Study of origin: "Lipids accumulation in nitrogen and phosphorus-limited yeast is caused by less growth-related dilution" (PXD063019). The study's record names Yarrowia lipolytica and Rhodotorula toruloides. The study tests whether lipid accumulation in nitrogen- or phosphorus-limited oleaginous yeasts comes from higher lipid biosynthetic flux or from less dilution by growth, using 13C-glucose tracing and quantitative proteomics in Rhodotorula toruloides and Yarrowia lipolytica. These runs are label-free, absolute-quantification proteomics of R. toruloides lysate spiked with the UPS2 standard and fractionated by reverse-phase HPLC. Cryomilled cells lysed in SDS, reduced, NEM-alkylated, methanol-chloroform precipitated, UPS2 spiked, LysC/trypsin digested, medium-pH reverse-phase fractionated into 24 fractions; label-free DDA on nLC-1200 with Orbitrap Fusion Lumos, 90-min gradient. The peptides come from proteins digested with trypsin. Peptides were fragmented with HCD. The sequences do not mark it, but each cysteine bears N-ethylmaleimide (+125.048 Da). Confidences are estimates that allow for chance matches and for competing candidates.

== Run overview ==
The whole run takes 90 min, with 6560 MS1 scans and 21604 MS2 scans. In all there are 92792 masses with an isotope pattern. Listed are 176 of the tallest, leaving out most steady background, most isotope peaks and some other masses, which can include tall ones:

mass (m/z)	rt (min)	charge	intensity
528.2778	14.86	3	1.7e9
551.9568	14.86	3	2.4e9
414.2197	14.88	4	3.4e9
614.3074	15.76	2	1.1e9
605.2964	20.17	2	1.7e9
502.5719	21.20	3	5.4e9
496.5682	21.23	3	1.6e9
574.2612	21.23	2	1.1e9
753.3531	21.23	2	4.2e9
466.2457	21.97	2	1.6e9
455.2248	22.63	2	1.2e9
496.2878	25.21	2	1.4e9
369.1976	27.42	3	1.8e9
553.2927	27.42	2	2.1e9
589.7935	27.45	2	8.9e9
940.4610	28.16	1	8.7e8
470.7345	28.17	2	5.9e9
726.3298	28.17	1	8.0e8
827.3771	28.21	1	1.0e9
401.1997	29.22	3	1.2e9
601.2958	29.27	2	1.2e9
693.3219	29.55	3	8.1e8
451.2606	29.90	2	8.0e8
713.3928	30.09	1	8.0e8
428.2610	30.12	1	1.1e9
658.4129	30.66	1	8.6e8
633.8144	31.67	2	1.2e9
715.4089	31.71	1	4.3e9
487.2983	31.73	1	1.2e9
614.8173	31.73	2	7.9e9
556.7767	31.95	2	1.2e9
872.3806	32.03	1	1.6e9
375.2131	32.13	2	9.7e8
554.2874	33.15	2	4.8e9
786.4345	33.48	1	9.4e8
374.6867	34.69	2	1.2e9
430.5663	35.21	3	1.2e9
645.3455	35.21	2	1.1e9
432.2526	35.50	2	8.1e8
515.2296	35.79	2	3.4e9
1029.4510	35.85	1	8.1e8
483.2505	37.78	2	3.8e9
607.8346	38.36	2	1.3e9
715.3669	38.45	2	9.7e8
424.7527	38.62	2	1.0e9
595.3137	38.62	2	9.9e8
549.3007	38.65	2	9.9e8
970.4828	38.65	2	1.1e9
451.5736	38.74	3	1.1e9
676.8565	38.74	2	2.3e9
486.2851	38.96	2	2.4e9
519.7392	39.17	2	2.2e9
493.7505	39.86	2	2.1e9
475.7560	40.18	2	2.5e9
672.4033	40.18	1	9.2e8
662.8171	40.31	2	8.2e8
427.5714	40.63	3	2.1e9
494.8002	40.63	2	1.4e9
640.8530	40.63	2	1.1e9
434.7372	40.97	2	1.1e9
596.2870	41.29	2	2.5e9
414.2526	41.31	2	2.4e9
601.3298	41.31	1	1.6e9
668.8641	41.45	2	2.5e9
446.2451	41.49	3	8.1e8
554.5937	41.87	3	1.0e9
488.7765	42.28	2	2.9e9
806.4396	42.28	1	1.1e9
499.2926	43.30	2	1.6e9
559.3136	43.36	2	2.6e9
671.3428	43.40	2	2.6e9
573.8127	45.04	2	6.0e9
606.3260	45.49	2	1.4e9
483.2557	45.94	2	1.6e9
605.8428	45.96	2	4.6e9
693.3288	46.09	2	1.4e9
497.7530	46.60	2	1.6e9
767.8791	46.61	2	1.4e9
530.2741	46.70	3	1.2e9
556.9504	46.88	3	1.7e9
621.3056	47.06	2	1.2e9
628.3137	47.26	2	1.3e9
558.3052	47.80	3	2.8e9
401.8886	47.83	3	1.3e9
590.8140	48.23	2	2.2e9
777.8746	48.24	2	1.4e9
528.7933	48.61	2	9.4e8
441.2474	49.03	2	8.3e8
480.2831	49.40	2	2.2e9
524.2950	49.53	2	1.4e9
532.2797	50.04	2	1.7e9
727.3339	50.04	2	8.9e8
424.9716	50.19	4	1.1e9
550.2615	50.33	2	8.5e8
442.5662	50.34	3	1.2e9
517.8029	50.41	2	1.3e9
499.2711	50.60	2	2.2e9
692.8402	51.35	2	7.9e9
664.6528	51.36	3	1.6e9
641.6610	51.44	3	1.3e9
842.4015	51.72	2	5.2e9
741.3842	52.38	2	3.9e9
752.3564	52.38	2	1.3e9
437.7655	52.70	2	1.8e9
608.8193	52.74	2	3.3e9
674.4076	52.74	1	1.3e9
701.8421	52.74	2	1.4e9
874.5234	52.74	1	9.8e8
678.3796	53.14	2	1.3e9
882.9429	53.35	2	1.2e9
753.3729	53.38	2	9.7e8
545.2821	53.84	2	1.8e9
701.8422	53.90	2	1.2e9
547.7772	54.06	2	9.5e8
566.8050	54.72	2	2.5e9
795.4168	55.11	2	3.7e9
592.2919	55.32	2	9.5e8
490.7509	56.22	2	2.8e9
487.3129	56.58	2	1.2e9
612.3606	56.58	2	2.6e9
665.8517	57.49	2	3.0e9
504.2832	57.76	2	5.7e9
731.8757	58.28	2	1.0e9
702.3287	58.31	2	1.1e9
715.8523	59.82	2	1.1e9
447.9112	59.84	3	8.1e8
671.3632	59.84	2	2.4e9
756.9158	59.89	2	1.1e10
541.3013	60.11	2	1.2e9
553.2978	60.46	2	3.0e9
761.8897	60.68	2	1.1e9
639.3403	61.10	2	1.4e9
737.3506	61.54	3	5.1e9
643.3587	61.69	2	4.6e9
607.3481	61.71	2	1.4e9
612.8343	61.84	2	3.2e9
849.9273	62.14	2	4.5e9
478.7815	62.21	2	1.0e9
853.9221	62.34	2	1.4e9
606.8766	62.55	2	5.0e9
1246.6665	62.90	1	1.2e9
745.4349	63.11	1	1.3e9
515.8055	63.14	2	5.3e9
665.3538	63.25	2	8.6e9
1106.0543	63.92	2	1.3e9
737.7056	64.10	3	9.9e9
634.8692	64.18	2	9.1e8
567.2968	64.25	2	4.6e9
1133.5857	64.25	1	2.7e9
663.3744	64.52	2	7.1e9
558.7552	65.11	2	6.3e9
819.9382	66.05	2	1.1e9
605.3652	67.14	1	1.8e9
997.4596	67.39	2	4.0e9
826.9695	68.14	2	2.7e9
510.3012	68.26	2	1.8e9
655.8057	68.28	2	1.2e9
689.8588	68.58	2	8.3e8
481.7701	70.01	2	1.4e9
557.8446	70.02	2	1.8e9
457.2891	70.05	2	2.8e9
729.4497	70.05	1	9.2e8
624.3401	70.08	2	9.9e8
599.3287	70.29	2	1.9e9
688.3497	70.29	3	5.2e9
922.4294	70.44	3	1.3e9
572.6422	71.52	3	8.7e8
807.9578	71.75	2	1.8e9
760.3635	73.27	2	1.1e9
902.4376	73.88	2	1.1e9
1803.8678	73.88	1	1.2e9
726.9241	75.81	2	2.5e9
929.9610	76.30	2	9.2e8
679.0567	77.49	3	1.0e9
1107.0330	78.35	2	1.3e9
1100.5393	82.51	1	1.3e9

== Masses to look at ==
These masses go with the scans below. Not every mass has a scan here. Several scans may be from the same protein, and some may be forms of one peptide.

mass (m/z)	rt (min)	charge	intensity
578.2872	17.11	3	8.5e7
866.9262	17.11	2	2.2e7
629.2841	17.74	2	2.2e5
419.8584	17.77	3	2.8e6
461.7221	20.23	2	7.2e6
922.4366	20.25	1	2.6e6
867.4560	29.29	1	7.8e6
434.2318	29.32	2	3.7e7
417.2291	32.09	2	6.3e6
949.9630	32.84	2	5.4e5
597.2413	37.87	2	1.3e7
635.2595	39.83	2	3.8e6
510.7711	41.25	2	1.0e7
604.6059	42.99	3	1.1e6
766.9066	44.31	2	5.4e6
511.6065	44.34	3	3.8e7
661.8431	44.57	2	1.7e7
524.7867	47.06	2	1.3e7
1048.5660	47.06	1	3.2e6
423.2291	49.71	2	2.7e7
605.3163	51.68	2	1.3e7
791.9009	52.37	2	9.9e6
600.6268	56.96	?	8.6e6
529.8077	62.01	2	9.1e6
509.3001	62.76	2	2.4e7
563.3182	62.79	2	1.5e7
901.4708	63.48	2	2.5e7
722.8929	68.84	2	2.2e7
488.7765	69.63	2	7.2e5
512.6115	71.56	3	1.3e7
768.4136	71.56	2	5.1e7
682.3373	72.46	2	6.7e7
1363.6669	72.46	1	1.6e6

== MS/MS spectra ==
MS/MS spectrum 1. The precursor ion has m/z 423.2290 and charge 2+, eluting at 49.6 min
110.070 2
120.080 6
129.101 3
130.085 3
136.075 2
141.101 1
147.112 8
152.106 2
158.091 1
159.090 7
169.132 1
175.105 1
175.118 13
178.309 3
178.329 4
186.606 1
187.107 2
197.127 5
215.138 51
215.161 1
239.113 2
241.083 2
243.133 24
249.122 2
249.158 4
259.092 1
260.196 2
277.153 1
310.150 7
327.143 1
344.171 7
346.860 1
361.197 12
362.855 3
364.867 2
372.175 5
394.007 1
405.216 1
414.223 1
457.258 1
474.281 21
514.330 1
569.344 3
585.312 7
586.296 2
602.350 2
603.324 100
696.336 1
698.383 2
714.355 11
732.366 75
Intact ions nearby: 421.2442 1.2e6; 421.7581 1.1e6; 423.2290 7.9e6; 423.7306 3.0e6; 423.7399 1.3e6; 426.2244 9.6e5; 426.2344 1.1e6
Leading candidate: not identified

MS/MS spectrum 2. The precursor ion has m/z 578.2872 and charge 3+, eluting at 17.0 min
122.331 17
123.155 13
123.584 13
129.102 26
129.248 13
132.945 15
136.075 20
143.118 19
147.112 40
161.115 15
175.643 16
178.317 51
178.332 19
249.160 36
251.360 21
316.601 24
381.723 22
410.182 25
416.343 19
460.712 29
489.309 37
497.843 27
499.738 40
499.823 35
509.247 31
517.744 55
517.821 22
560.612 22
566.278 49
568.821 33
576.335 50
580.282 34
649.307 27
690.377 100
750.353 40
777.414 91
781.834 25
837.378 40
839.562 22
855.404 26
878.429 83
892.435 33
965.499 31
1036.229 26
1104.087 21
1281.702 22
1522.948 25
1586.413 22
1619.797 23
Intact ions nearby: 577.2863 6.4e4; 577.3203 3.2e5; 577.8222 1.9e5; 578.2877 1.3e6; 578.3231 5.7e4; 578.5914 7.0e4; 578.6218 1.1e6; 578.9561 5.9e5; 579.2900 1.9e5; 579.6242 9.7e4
Leading candidate: NTHGVASTSTSNSTQIK - 99%
Fragment annotation: 129.10 y1-H2O, 147.11 y1, 410.18 b4, 489.31 y4, 509.25 b5, 576.34 y5, 580.28 b6, 649.31 b7-H2O, 690.38 y6, 750.35 b8-H2O, 777.41 y7, 837.38 b9-H2O, 855.40 b9, 965.50 y9

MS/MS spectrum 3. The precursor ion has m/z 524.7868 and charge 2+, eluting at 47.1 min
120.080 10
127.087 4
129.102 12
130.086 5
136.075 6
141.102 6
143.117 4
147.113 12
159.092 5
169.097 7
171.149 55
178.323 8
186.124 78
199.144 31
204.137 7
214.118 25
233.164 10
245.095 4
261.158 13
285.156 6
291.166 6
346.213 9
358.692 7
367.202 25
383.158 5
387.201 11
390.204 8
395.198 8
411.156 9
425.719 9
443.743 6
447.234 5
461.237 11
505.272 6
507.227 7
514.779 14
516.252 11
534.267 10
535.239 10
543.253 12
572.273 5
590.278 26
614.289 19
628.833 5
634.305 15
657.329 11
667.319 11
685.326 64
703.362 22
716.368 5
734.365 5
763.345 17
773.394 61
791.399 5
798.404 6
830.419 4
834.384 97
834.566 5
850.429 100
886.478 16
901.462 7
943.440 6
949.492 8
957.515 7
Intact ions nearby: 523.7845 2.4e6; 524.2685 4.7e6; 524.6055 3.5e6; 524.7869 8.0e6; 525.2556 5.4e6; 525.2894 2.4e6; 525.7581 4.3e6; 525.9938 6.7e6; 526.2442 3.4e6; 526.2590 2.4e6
Leading candidate: VVFLEAENK - 99%
Fragment annotation: 120.08 Imm-F, 129.10 y1-H2O, 130.09 y1-NH3, 147.11 y1, 171.15 a2, 199.14 b2, 261.16 y2, 346.21 b3, 390.20 y3, 425.72 y7^2, 461.24 y4, 572.27 y5-H2O, 590.28 y5, 703.36 y6, 850.43 y7, 949.49 y8

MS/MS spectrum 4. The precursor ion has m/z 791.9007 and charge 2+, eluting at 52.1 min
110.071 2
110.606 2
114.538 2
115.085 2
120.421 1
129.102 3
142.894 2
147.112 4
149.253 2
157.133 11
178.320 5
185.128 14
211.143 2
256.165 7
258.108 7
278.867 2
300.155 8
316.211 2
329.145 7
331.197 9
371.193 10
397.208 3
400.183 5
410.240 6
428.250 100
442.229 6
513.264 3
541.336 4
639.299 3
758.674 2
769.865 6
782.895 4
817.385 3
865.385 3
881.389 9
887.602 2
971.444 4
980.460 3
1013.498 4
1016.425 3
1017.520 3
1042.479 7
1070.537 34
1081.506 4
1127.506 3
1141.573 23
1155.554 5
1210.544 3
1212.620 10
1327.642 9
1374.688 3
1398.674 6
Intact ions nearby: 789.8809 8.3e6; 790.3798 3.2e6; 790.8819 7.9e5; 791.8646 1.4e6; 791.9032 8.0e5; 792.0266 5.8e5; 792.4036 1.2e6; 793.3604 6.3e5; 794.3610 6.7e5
Leading candidate: LAADAAGDDELLPPSK - 99%
Fragment annotation: 129.10 y1-H2O, 147.11 y1, 157.13 a2, 185.13 b2, 211.14 int. LP, 256.17 b3, 258.11 int. AAD, 329.15 int. AADA, 331.20 y3, 371.19 b4, 410.24 y4-H2O, 428.25 y4, 442.23 b5, 513.26 b6, 541.34 y5, 782.90 precursor-H2O^2, 1013.50 y9, 1042.48 b11, 1070.54 y10, 1141.57 y11, 1155.55 b12, 1212.62 y12, 1327.64 y13, 1398.67 y14

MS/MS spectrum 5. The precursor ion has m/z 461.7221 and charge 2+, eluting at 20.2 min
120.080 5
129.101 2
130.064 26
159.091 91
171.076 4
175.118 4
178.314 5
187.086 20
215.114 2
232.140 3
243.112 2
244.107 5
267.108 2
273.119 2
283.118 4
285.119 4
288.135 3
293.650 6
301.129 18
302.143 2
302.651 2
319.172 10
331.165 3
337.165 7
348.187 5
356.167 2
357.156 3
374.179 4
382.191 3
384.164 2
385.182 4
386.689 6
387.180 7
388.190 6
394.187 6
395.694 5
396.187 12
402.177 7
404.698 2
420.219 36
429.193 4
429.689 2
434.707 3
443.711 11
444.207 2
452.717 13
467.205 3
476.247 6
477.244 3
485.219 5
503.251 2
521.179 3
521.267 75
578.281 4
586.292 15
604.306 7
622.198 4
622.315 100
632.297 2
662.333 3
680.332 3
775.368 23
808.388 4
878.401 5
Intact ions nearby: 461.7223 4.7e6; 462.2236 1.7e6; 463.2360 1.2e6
Leading candidate: GGWTTTSGR - 99%
Fragment annotation: 159.09 Imm-W, 175.12 y1, 215.11 y2-NH3, 232.14 y2, 244.11 int. GW, 283.12 b3-H2O, 288.14 int. WT, 301.13 b3, 302.14 y3-NH3, 319.17 y3, 374.18 a4, 384.16 b4-H2O, 395.69 y7-H2O^2, 396.19 y7-NH3^2, 402.18 b4, 404.70 y7^2, 420.22 y4, 452.72 precursor-H2O^2, 503.25 y5-H2O, 521.27 y5, 604.31 y6-H2O, 622.32 y6, 808.39 y7

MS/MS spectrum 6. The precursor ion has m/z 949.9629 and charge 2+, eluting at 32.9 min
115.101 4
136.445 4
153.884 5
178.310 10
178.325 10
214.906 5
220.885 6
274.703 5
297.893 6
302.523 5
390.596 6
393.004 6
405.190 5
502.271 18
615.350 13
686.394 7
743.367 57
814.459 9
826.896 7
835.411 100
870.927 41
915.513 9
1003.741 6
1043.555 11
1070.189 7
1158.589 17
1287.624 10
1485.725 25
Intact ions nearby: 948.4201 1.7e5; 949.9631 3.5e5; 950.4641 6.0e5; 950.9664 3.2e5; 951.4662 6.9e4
Leading candidate: SAAPSPTEDQTQAIAQQR - 99%
Fragment annotation: 502.27 y4, 615.35 y5, 686.39 y6, 743.37 y13^2, 814.46 y7, 826.90 y15-NH3^2, 835.41 y15^2, 870.93 y16^2, 1043.56 y9, 1158.59 y10, 1287.62 y11, 1485.73 y13

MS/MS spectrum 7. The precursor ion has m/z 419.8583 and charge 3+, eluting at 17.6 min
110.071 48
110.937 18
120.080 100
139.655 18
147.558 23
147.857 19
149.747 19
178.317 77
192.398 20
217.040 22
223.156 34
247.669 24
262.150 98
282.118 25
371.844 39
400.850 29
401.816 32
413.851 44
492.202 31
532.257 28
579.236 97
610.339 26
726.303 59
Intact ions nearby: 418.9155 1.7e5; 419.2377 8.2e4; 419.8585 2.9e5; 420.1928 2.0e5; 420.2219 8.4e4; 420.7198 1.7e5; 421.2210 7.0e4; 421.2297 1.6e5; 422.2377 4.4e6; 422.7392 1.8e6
Leading candidate: GSHIHFSDDSR - 90%
Fragment annotation: 110.07 Imm-H, 120.08 Imm-F, 262.15 y2, 282.12 b3, 400.85 y10^3, 413.85 precursor-H2O^3, 492.20 y4, 532.26 b5, 579.24 y5, 726.30 y6

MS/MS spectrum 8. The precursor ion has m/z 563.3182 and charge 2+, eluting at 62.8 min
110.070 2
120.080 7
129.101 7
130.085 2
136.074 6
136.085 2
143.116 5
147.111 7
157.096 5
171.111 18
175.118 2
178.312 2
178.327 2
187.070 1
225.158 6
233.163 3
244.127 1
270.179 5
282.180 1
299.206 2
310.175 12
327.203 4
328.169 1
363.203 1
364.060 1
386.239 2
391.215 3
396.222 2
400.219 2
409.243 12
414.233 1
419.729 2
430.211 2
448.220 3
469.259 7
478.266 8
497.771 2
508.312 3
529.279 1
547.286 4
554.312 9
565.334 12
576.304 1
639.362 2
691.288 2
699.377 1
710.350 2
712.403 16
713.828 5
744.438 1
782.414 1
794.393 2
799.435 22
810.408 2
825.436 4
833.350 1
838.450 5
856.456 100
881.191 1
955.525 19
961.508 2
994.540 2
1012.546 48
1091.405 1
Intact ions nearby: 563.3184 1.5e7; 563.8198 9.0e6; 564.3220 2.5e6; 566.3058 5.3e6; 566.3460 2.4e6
Leading candidate: LGVGSFGVVYK - 99%
Fragment annotation: 120.08 Imm-F, 129.10 y1-H2O, 130.09 y1-NH3, 136.07 Imm-Y, 143.12 a2, 147.11 y1, 157.10 int. GV, 171.11 b2, 244.13 int. VGS, 270.18 b3, 299.21 a4, 310.18 y2, 327.20 b4, 386.24 a5, 391.22 y7-H2O^2, 396.22 b5-H2O, 400.22 y7^2, 409.24 y3, 414.23 b5, 419.73 y8-H2O^2, 469.26 y9-H2O^2, 478.27 y9^2, 497.77 y10-H2O^2, 508.31 y4, 554.31 precursor-H2O^2, 565.33 y5, 699.38 b8-H2O, 712.40 y6, 782.41 y7-NH3, 799.44 y7, 838.45 y8-H2O, 856.46 y8, 955.53 y9, 961.51 b10-H2O, 994.54 y10-H2O, 1012.55 y10

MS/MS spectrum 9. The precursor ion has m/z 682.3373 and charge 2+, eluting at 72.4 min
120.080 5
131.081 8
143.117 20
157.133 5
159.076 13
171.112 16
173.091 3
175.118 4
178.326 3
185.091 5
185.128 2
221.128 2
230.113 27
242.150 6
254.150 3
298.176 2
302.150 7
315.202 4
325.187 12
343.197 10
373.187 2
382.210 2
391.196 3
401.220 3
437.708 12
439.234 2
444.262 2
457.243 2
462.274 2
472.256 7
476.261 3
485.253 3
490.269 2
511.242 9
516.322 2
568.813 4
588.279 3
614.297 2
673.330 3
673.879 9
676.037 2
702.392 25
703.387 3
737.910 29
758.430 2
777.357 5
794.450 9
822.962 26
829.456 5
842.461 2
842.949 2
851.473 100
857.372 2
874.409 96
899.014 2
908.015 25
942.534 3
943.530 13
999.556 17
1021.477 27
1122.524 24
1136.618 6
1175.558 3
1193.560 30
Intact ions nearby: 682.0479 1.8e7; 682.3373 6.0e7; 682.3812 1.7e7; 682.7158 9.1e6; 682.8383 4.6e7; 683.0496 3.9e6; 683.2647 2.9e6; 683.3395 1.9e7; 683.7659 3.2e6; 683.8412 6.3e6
Leading candidate: AVATFPYEYFR - 99%
Fragment annotation: 120.08 Imm-F, 143.12 a2, 171.11 b2, 173.09 int. AT, 175.12 y1, 242.15 b3, 315.20 a4, 325.19 b4-H2O, 343.20 b4, 437.71 y6^2, 462.27 a5, 472.26 b5-H2O, 485.25 y3, 490.27 b5, 511.24 y7^2, 588.28 y9-H2O^2, 614.30 y4, 673.33 precursor-H2O^2, 777.36 y5, 874.41 y6, 1021.48 y7, 1122.52 y8, 1175.56 y9-H2O, 1193.56 y9

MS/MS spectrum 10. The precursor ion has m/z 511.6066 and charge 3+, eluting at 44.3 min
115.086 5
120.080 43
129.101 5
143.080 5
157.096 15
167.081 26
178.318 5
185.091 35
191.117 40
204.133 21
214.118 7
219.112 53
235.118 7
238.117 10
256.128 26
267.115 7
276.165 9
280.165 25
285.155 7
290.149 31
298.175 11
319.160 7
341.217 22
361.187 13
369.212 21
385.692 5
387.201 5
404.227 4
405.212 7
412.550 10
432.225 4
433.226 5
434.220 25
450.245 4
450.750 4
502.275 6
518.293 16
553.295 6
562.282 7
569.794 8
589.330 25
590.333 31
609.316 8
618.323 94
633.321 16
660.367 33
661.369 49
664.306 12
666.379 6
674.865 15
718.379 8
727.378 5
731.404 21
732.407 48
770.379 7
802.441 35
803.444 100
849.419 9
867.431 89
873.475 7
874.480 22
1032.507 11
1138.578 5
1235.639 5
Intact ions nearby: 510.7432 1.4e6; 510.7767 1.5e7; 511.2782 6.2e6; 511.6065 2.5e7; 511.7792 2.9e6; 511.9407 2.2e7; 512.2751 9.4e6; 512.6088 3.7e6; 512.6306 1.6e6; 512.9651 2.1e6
Leading candidate: PSLPSAIPHATAAN[+0.9840]GK - 98%
Fragment annotation: 129.10 y1-H2O, 157.10 a2, 167.08 b2-H2O, 185.09 b2, 204.13 y2, 238.12 int. PSA-H2O, 256.13 int. PSA, 280.17 b3-H2O, 298.18 b3, 319.16 y3, 369.21 int. LPSA, 385.69 y8^2, 412.55 y13^3, 434.22 y9^2, 450.25 y14^3, 450.75 b9^2, 553.30 b6, 562.28 y6, 569.79 y12^2, 609.32 y13-H2O^2, 618.32 y13^2, 633.32 y7, 666.38 b7, 674.87 y14^2, 718.38 y15^2, 770.38 y8, 849.42 y9-H2O, 867.43 y9, 1138.58 y12, 1235.64 y13

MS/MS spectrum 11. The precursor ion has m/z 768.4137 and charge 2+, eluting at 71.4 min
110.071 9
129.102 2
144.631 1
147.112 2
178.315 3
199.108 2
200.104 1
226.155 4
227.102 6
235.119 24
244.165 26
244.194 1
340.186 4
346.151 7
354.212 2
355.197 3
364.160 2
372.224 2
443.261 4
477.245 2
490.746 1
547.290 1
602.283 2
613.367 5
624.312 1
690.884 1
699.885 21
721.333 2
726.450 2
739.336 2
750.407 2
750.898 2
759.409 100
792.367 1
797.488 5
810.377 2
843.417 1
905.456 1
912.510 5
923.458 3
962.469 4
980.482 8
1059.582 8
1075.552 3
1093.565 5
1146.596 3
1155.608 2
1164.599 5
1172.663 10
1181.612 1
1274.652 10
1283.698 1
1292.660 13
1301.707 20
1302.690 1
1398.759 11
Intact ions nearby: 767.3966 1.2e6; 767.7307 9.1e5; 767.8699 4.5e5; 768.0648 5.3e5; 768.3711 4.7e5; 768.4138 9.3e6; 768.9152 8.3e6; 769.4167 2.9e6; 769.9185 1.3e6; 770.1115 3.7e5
Leading candidate: HPELFDALGIAQPK - 99%
Fragment annotation: 110.07 Imm-H, 129.10 y1-H2O, 147.11 y1, 199.11 int. PE-CO, 200.10 int. AQ, 226.16 y2-H2O, 227.10 int. PE, 235.12 b2, 244.17 y2, 340.19 int. PEL, 346.15 b3-H2O, 354.21 y3-H2O, 355.20 y3-NH3, 364.16 b3, 372.22 y3, 443.26 y4, 477.25 b4, 490.75 b9^2, 547.29 b10^2, 602.28 int. PELFD, 613.37 y6, 624.31 b5, 690.88 y13-H2O^2, 699.89 y13^2, 721.33 b6-H2O, 726.45 y7, 739.34 b6, 759.41 precursor-H2O^2, 792.37 b7-H2O, 797.49 y8, 810.38 b7, 905.46 b8-H2O, 912.51 y9, 923.46 b8, 962.47 b9-H2O, 980.48 b9, 1059.58 y10, 1075.55 b10-H2O, 1093.57 b10, 1146.60 b11-H2O, 1164.60 b11, 1172.66 y11, 1274.65 b12-H2O, 1283.70 y12-H2O, 1292.66 b12, 1301.71 y12, 1398.76 y13

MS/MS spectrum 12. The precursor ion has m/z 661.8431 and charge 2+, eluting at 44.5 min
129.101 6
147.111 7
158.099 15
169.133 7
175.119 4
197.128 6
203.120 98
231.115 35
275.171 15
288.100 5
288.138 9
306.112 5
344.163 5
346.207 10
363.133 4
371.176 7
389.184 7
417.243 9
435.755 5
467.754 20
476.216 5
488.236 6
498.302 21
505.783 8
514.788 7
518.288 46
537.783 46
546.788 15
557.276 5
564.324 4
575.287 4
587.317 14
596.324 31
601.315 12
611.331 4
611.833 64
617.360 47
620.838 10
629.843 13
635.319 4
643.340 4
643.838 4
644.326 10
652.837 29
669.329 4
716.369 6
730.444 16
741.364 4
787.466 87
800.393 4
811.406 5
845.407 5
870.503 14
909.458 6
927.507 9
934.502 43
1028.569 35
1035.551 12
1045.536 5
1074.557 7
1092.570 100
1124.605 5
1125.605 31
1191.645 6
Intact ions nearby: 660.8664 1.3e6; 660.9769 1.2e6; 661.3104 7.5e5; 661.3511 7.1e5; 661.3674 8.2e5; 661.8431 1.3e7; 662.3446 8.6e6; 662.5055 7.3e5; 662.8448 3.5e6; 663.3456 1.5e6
Leading candidate: MVGTM[+15.9949]GLVTAAGAK - 99%
Fragment annotation: 129.10 y1-H2O, 147.11 y1, 203.12 a2, 231.12 b2, 275.17 y3, 288.10 int. GTM[+15.9949]-H2O, 288.14 b3, 306.11 int. GTM[+15.9949], 346.21 y4, 363.13 int. GTM[+15.9949]G, 371.18 b4-H2O, 389.18 b4, 417.24 y5, 435.76 y10-CH4SO^2, 467.75 y10^2, 514.79 y12-CH4SO^2, 518.29 y6, 537.78 y12-H2O^2, 546.79 y12^2, 564.32 y13-CH4SO^2, 587.32 y13-H2O^2, 596.32 y13^2, 617.36 y7, 629.84 precursor-CH4SO^2, 652.84 precursor-H2O^2, 730.44 y8, 787.47 y9, 870.50 y10-CH4SO, 934.50 y10, 1028.57 y12-CH4SO, 1035.55 y11, 1074.56 y12-H2O, 1092.57 y12, 1191.65 y13

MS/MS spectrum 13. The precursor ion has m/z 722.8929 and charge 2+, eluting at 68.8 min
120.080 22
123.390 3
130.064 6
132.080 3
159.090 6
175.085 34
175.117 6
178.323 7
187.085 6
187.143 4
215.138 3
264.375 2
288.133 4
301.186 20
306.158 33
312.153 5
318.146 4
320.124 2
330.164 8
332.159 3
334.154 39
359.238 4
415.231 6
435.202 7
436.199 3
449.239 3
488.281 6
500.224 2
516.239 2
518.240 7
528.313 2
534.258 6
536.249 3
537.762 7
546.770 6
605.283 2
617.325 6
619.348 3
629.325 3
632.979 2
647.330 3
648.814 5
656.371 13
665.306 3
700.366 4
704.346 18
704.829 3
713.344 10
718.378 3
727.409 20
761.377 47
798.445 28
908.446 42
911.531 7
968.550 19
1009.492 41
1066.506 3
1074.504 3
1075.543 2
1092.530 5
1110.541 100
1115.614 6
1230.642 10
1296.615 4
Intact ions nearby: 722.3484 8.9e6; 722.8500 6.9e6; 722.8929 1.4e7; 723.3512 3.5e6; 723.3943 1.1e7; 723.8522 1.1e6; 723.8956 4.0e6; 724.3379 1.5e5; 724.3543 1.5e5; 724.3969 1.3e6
Leading candidate: LTDFGLAAGALNPGK - 99%
Fragment annotation: 120.08 Imm-F, 187.14 a2, 215.14 b2, 301.19 y3, 312.15 b3-H2O, 320.12 int. DFG, 330.16 b3, 415.23 y4, 516.24 b5-H2O, 528.31 y5, 534.26 b5, 619.35 a6, 629.33 b6-H2O, 647.33 b6, 656.37 y7, 700.37 b7-H2O, 718.38 b7, 727.41 y8, 798.45 y9, 911.53 y10, 968.55 y11, 1115.61 y12, 1230.64 y13
Probably co-isolated: FWTTFGSEEALR (2+), giving 175.12 y1, 334.15 b2, 359.24 y3, 435.20 b3, 488.28 y4, 536.25 b4, 617.33 y5, 761.38 y7, 908.45 y8, 1009.49 y9, 1110.54 y10, 1296.62 y11

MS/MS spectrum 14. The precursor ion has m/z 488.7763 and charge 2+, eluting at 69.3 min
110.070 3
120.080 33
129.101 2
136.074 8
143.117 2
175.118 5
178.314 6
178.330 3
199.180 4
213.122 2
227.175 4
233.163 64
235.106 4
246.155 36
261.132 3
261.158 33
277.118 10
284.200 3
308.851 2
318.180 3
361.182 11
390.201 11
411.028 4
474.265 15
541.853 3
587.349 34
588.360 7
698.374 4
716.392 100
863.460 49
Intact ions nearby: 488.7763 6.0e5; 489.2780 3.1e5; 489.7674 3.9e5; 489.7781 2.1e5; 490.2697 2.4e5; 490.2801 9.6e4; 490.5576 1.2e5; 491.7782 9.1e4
Leading candidate: IFELLDAR - 90%
Fragment annotation: 120.08 Imm-F, 175.12 y1, 199.18 int. LL-CO, 227.18 int. LL, 233.16 a2, 246.16 y2, 261.16 b2, 277.12 int. FE, 361.18 y3, 390.20 b3, 474.27 y4, 587.35 y5, 698.37 y6-H2O, 716.39 y6, 863.46 y7

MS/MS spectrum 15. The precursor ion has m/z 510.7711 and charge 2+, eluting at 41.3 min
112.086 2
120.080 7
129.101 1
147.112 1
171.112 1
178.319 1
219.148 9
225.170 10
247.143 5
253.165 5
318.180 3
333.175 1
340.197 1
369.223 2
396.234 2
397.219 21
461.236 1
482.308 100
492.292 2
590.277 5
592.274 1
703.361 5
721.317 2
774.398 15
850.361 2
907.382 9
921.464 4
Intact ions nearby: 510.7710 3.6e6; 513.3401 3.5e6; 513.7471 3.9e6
Leading candidate: VFALAQEDK - 99%
Fragment annotation: 120.08 Imm-F, 129.10 y1-H2O, 147.11 y1, 219.15 a2, 247.14 b2, 318.18 b3, 461.24 y8^2, 590.28 y5, 703.36 y6, 774.40 y7, 921.46 y8

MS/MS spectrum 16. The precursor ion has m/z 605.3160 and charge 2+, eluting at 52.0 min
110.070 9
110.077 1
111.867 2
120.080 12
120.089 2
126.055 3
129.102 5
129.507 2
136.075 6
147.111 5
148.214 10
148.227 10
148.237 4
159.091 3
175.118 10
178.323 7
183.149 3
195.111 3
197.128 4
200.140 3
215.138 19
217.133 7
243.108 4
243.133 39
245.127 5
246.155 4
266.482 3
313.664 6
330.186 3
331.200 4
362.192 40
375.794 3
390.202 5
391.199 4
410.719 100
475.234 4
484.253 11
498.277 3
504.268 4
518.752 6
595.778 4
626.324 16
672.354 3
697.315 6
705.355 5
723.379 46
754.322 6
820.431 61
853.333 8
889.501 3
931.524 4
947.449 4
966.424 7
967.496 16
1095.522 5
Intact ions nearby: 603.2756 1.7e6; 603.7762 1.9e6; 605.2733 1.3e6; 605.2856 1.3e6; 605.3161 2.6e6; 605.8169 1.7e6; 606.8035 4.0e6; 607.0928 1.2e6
Leading candidate: IEFPPPGPEAR - 99%
Fragment annotation: 120.08 Imm-F, 175.12 y1, 195.11 int. PP, 215.14 a2, 217.13 int. FP-CO, 243.13 b2, 245.13 int. FP, 246.16 y2, 313.66 y6^2, 362.19 y7^2, 390.20 b3, 410.72 y8^2, 484.25 y9^2, 626.32 y6, 723.38 y7, 820.43 y8, 967.50 y9

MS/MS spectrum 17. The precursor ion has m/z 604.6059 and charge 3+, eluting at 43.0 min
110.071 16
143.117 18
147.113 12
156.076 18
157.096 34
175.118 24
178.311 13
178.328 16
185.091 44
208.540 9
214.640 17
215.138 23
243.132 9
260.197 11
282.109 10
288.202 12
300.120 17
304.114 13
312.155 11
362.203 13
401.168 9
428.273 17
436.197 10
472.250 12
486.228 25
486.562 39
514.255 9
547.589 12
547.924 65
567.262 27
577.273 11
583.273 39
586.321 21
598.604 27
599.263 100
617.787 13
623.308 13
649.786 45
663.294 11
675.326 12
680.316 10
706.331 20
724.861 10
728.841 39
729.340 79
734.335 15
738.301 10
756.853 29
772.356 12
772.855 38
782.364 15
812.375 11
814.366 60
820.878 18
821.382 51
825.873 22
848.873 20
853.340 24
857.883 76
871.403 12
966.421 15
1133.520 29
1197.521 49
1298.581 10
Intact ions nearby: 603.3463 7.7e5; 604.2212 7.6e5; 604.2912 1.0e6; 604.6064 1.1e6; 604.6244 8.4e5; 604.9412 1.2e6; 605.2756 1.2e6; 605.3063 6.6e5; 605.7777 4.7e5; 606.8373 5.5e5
Leading candidate: PSDTLTPNDHACLM[+15.9949]R - 99%
Fragment annotation: 110.07 Imm-H, 157.10 a2, 175.12 y1, 185.09 b2, 215.14 int. TL, 282.11 b3-H2O, 300.12 b3, 304.11 int. SDT, 401.17 b4, 436.20 y6^2, 514.26 b5, 567.26 y9-CH4SO^2, 583.27 precursor-CH4SO^3, 598.60 precursor-H2O^3, 599.26 y9^2, 617.79 y10-CH4SO^2, 649.79 y10^2, 663.29 y4, 706.33 y11^2, 734.34 y5, 756.85 y12^2, 782.36 y13-CH4SO^2, 814.37 y13^2, 848.87 y14-H2O^2, 857.88 y14^2, 871.40 y6, 1133.52 y9-CH4SO, 1197.52 y9, 1298.58 y10

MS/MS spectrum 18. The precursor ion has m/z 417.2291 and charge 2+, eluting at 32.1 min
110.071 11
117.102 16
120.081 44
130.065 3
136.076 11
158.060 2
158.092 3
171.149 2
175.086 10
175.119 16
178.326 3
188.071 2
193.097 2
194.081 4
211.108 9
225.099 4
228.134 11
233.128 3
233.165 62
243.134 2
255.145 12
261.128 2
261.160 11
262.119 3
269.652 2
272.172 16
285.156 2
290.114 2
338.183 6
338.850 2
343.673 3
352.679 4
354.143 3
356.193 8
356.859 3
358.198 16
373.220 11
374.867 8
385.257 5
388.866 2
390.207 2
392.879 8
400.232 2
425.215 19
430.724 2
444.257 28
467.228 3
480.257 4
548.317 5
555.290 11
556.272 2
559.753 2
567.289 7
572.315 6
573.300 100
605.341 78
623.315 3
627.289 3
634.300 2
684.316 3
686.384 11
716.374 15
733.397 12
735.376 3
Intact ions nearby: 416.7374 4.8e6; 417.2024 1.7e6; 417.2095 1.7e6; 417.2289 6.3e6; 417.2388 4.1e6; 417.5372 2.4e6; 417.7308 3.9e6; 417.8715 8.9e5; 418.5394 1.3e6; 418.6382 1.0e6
Leading candidate: FIEAPTR - 95%
Fragment annotation: 120.08 Imm-F, 158.09 y1-NH3, 175.12 y1, 233.17 a2, 243.13 int. IE, 261.16 b2, 356.19 y3-NH3, 373.22 y3, 390.21 b3, 444.26 y4, 555.29 y5-H2O, 556.27 y5-NH3, 573.30 y5, 686.38 y6

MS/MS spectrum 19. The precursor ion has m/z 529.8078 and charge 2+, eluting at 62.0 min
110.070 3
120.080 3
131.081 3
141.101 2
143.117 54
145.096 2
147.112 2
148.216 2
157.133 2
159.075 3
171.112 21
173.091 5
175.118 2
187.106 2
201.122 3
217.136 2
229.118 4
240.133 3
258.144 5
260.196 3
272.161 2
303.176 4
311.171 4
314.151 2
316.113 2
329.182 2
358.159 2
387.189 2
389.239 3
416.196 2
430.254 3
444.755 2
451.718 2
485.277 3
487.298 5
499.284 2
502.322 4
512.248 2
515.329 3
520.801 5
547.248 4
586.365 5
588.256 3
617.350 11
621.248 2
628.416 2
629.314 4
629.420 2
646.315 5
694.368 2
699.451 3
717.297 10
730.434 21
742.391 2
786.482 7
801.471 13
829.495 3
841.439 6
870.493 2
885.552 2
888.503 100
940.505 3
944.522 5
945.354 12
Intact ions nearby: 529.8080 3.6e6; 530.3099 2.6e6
Leading candidate: AVSALDLELK - 99%
Fragment annotation: 131.08 int. SA-CO, 143.12 a2, 147.11 y1, 159.08 int. SA, 171.11 b2, 187.11 int. VS, 201.12 int. LD-CO, 229.12 int. LD, 240.13 b3-H2O, 258.14 b3, 260.20 y2, 272.16 int. SAL, 311.17 b4-H2O, 329.18 b4, 358.16 int. DLE, 387.19 int. SALD, 389.24 y3, 444.76 y8^2, 502.32 y4, 520.80 precursor-H2O^2, 617.35 y5, 730.43 y6, 801.47 y7, 870.49 y8-H2O, 888.50 y8

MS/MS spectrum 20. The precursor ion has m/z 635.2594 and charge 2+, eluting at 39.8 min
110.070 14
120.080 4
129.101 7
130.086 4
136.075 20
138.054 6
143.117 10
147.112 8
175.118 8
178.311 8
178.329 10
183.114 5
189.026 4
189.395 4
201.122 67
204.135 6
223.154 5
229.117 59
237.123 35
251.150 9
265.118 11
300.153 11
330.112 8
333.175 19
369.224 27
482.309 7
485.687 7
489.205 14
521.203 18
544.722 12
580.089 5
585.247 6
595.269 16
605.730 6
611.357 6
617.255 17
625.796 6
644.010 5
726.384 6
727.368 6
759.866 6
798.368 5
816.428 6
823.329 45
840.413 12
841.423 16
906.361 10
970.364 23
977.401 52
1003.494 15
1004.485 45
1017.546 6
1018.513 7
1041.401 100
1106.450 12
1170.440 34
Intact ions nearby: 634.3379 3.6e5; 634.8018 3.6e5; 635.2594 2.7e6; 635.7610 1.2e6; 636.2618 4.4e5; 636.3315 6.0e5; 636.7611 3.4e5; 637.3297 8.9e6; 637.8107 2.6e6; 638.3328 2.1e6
Leading candidate: VEAM[+15.9949]CFDGEK - 99%
Fragment annotation: 120.08 Imm-F, 129.10 y1-H2O, 130.09 y1-NH3, 147.11 y1, 201.12 a2, 229.12 b2, 300.15 b3, 333.18 y3, 485.69 y7^2, 489.21 y8-CH4SO^2, 521.20 y8^2, 595.27 y5, 823.33 y6, 906.36 y7-CH4SO, 970.36 y7, 977.40 y8-CH4SO, 1041.40 y8, 1170.44 y9

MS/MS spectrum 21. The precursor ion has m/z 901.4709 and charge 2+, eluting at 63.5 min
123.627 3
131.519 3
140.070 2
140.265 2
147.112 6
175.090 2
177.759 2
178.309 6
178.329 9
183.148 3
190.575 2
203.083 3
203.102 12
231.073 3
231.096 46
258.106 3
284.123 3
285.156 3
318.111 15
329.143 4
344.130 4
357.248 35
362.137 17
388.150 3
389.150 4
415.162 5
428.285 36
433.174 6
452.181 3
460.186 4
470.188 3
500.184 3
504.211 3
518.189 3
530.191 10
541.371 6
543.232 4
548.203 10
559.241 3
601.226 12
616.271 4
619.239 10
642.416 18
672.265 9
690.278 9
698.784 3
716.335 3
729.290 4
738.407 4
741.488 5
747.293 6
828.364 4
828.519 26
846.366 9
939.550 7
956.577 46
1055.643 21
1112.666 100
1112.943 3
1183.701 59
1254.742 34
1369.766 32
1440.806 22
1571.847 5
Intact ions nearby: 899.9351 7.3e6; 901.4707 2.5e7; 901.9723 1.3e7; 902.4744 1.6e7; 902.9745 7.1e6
Leading candidate: TEMADAAGVQSVTIAPIK - 99%
Fragment annotation: 147.11 y1, 175.09 int. MA-CO, 203.08 int. MA, 203.10 a2, 231.10 b2, 258.11 int. ADA, 285.16 int. GVQ, 318.11 int. MAD, 329.14 int. ADAA, 344.13 b3-H2O, 357.25 y3, 362.14 b3, 389.15 int. MADA, 415.16 b4-H2O, 428.29 y4, 433.17 b4, 530.19 b5-H2O, 541.37 y5, 548.20 b5, 601.23 b6-H2O, 619.24 b6, 642.42 y6, 672.27 b7-H2O, 690.28 b7, 729.29 b8-H2O, 741.49 y7, 747.29 b8, 828.36 b9-H2O, 828.52 y8, 846.37 b9, 939.55 y9-NH3, 956.58 y9, 1055.64 y10, 1112.67 y11, 1183.70 y12, 1254.74 y13, 1369.77 y14, 1440.81 y15, 1571.85 y16

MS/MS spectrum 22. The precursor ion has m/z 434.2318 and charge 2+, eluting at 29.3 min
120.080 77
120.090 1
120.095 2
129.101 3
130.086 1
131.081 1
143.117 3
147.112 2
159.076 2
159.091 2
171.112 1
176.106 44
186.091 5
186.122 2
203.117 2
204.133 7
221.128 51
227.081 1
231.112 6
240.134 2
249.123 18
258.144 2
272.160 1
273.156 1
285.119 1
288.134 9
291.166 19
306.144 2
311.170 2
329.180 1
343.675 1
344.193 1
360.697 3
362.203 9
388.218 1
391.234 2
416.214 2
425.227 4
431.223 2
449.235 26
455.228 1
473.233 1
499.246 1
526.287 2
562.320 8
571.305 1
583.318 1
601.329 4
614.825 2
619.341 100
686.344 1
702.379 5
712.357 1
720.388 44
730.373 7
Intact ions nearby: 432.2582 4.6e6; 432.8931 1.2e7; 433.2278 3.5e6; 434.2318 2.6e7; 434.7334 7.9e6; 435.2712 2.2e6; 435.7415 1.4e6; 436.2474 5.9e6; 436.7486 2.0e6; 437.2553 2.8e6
Leading candidate: FTGLSASGK - 99%
Fragment annotation: 120.08 Imm-F, 129.10 y1-H2O, 130.09 y1-NH3, 131.08 int. TG-CO, 143.12 int. GL-CO, 147.11 y1, 159.08 int. TG, 171.11 int. GL, 186.12 y2-H2O, 204.13 y2, 221.13 a2, 231.11 b2-H2O, 240.13 int. GLS-H2O, 249.12 b2, 258.14 int. GLS, 272.16 int. TGL, 273.16 y3-H2O, 288.13 b3-H2O, 291.17 y3, 306.14 b3, 329.18 int. GLSA, 344.19 y4-H2O, 360.70 y8^2, 362.20 y4, 425.23 precursor-H2O^2, 431.22 y5-H2O, 449.24 y5, 562.32 y6, 601.33 y7-H2O, 619.34 y7, 702.38 y8-H2O, 720.39 y8

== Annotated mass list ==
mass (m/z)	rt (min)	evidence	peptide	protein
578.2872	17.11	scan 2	NTHGVASTSTSNSTQIK	BY PROTMAP: gi|472587499|gb|EMS24995.1| mitochondrial protein [Rhodosporidium toruloides NP11] gi|647398548|emb|CDR42565.1| RHTO0S07e01288g1_1 [Rhodosporidium toruloides] (A0A0K3CNI4)
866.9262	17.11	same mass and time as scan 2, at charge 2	NTHGVASTSTSNSTQIK	BY PROTMAP: gi|472587499|gb|EMS24995.1| mitochondrial protein [Rhodosporidium toruloides NP11] gi|647398548|emb|CDR42565.1| RHTO0S07e01288g1_1 [Rhodosporidium toruloides] (A0A0K3CNI4)
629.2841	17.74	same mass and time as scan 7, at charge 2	GSHIHFSDDSR	BY PROTMAP: gi|472587258|gb|EMS24757.1| protein AIR1/2 [Rhodosporidium toruloides NP11] gi|647401185|emb|CDR47257.1| RHTO0S14e01156g1_1 [Rhodosporidium toruloides] (A0A0K3C9E8)
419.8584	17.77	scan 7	GSHIHFSDDSR	BY PROTMAP: gi|472587258|gb|EMS24757.1| protein AIR1/2 [Rhodosporidium toruloides NP11] gi|647401185|emb|CDR47257.1| RHTO0S14e01156g1_1 [Rhodosporidium toruloides] (A0A0K3C9E8)
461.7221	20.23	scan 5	GGWTTTSGR	BY PROTMAP: gi|472587499|gb|EMS24995.1| mitochondrial protein [Rhodosporidium toruloides NP11] gi|647398548|emb|CDR42565.1| RHTO0S07e01288g1_1 [Rhodosporidium toruloides] (A0A0K3CNI4)
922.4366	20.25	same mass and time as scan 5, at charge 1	GGWTTTSGR	BY PROTMAP: gi|472587499|gb|EMS24995.1| mitochondrial protein [Rhodosporidium toruloides NP11] gi|647398548|emb|CDR42565.1| RHTO0S07e01288g1_1 [Rhodosporidium toruloides] (A0A0K3CNI4)
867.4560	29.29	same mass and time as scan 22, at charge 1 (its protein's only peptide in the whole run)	FTGLSASGK	Adenylyl-sulfate kinase (A0A061AW89) (rests on one peptide)
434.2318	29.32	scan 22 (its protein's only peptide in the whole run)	FTGLSASGK	Adenylyl-sulfate kinase (A0A061AW89) (rests on one peptide)
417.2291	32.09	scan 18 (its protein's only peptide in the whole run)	FIEAPTR	Uncharacterized protein (A0A2T0A790) (rests on one peptide)
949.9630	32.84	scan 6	SAAPSPTEDQTQAIAQQR	Proteophosphoglycan ppg4 (A0A2S9ZXL9)
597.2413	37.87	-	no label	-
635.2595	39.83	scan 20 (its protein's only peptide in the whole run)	VEAM[+15.9949]CFDGEK	Eukaryotic translation initiation factor 1A (A0A061ADZ8) (rests on one peptide)
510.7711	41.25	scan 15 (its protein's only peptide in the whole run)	VFALAQEDK	BY PROTMAP: gi|472582552|gb|EMS20230.1| fungal protein [Rhodosporidium toruloides NP11] gi|647399128|emb|CDR43614.1| RHTO0S08e03510g1_1 [Rhodosporidium toruloides] (A0A0K3CIF0) (rests on one peptide)
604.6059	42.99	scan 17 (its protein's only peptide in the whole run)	PSDTLTPNDHACLM[+15.9949]R	Mitochondrial import inner membrane translocase subunit TIM13 (A0A0K3CTN8) (rests on one peptide)
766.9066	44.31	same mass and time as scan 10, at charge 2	PSLPSAIPHATAAN[+0.9840]GK	26S proteasome regulatory subunit 8 homolog (A0A0K3CC06)
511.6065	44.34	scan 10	PSLPSAIPHATAAN[+0.9840]GK	26S proteasome regulatory subunit 8 homolog (A0A0K3CC06)
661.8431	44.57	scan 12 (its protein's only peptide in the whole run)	MVGTM[+15.9949]GLVTAAGAK	Cytochrome b-c1 complex subunit Rieske, mitochondrial (A0A0K3CGZ5) (rests on one peptide)
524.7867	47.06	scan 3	VVFLEAENK	Proteophosphoglycan ppg4 (A0A2S9ZXL9)
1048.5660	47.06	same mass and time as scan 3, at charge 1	VVFLEAENK	Proteophosphoglycan ppg4 (A0A2S9ZXL9)
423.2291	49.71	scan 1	no label	-
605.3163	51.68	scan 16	IEFPPPGPEAR	26S proteasome regulatory subunit 8 homolog (A0A0K3CC06)
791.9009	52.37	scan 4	LAADAAGDDELLPPSK	BY PROTMAP: gi|342320997|gb|EGU12935.1| Rnp24p [Rhodotorula glutinis ATCC 204091] (A0A0K3CIH6)
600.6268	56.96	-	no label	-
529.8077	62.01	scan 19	AVSALDLELK	RHTO0S02e01508g1_1 (A0A061AFS0)
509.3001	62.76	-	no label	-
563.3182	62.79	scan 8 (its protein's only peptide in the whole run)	LGVGSFGVVYK	non-specific serine/threonine protein kinase (A0A061BN90) (rests on one peptide)
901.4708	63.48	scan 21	TEMADAAGVQSVTIAPIK	Proteophosphoglycan ppg4 (A0A2S9ZXL9)
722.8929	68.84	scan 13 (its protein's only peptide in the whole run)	LTDFGLAAGALNPGK	non-specific serine/threonine protein kinase (A0A0K3CEV0) (rests on one peptide)
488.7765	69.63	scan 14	IFELLDAR	-
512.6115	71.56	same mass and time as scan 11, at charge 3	HPELFDALGIAQPK	26S proteasome regulatory subunit 8 homolog (A0A0K3CC06)
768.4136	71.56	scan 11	HPELFDALGIAQPK	26S proteasome regulatory subunit 8 homolog (A0A0K3CC06)
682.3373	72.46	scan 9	AVATFPYEYFR	RHTO0S02e01508g1_1 (A0A061AFS0)
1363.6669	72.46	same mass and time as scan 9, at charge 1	AVATFPYEYFR	RHTO0S02e01508g1_1 (A0A061AFS0)

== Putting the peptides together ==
- Scans 2 and 5: 2 peptides of BY PROTMAP: gi|472587499|gb|EMS24995.1| mitochondrial protein [Rhodosporidium toruloides NP11] gi|647398548|emb|CDR42565.1| RHTO0S07e01288g1_1 [Rhodosporidium toruloides] (FGENESH: predicted gene_12.51, A0A0K3CNI4). These scans cover residues 74-82 and 100-116 of its 687 residues.
- Scans 3, 6 and 21: 3 peptides of Proteophosphoglycan ppg4 (AAT19DRAFT_11230, A0A2S9ZXL9). These scans cover residues 57-65, 177-194 and 693-710 of its 724 residues.
- Scans 9 and 19: 2 peptides of RHTO0S02e01508g1_1 (RHTO0S_02e01508g, A0A061AFS0). These scans cover residues 309-319 and 372-381 of its 425 residues.
- Scans 10, 11 and 16: 3 peptides of 26S proteasome regulatory subunit 8 homolog (FGENESH: predicted gene_3.392, A0A0K3CC06). These scans cover residues 2-17, 173-186 and 318-328 of its 409 residues.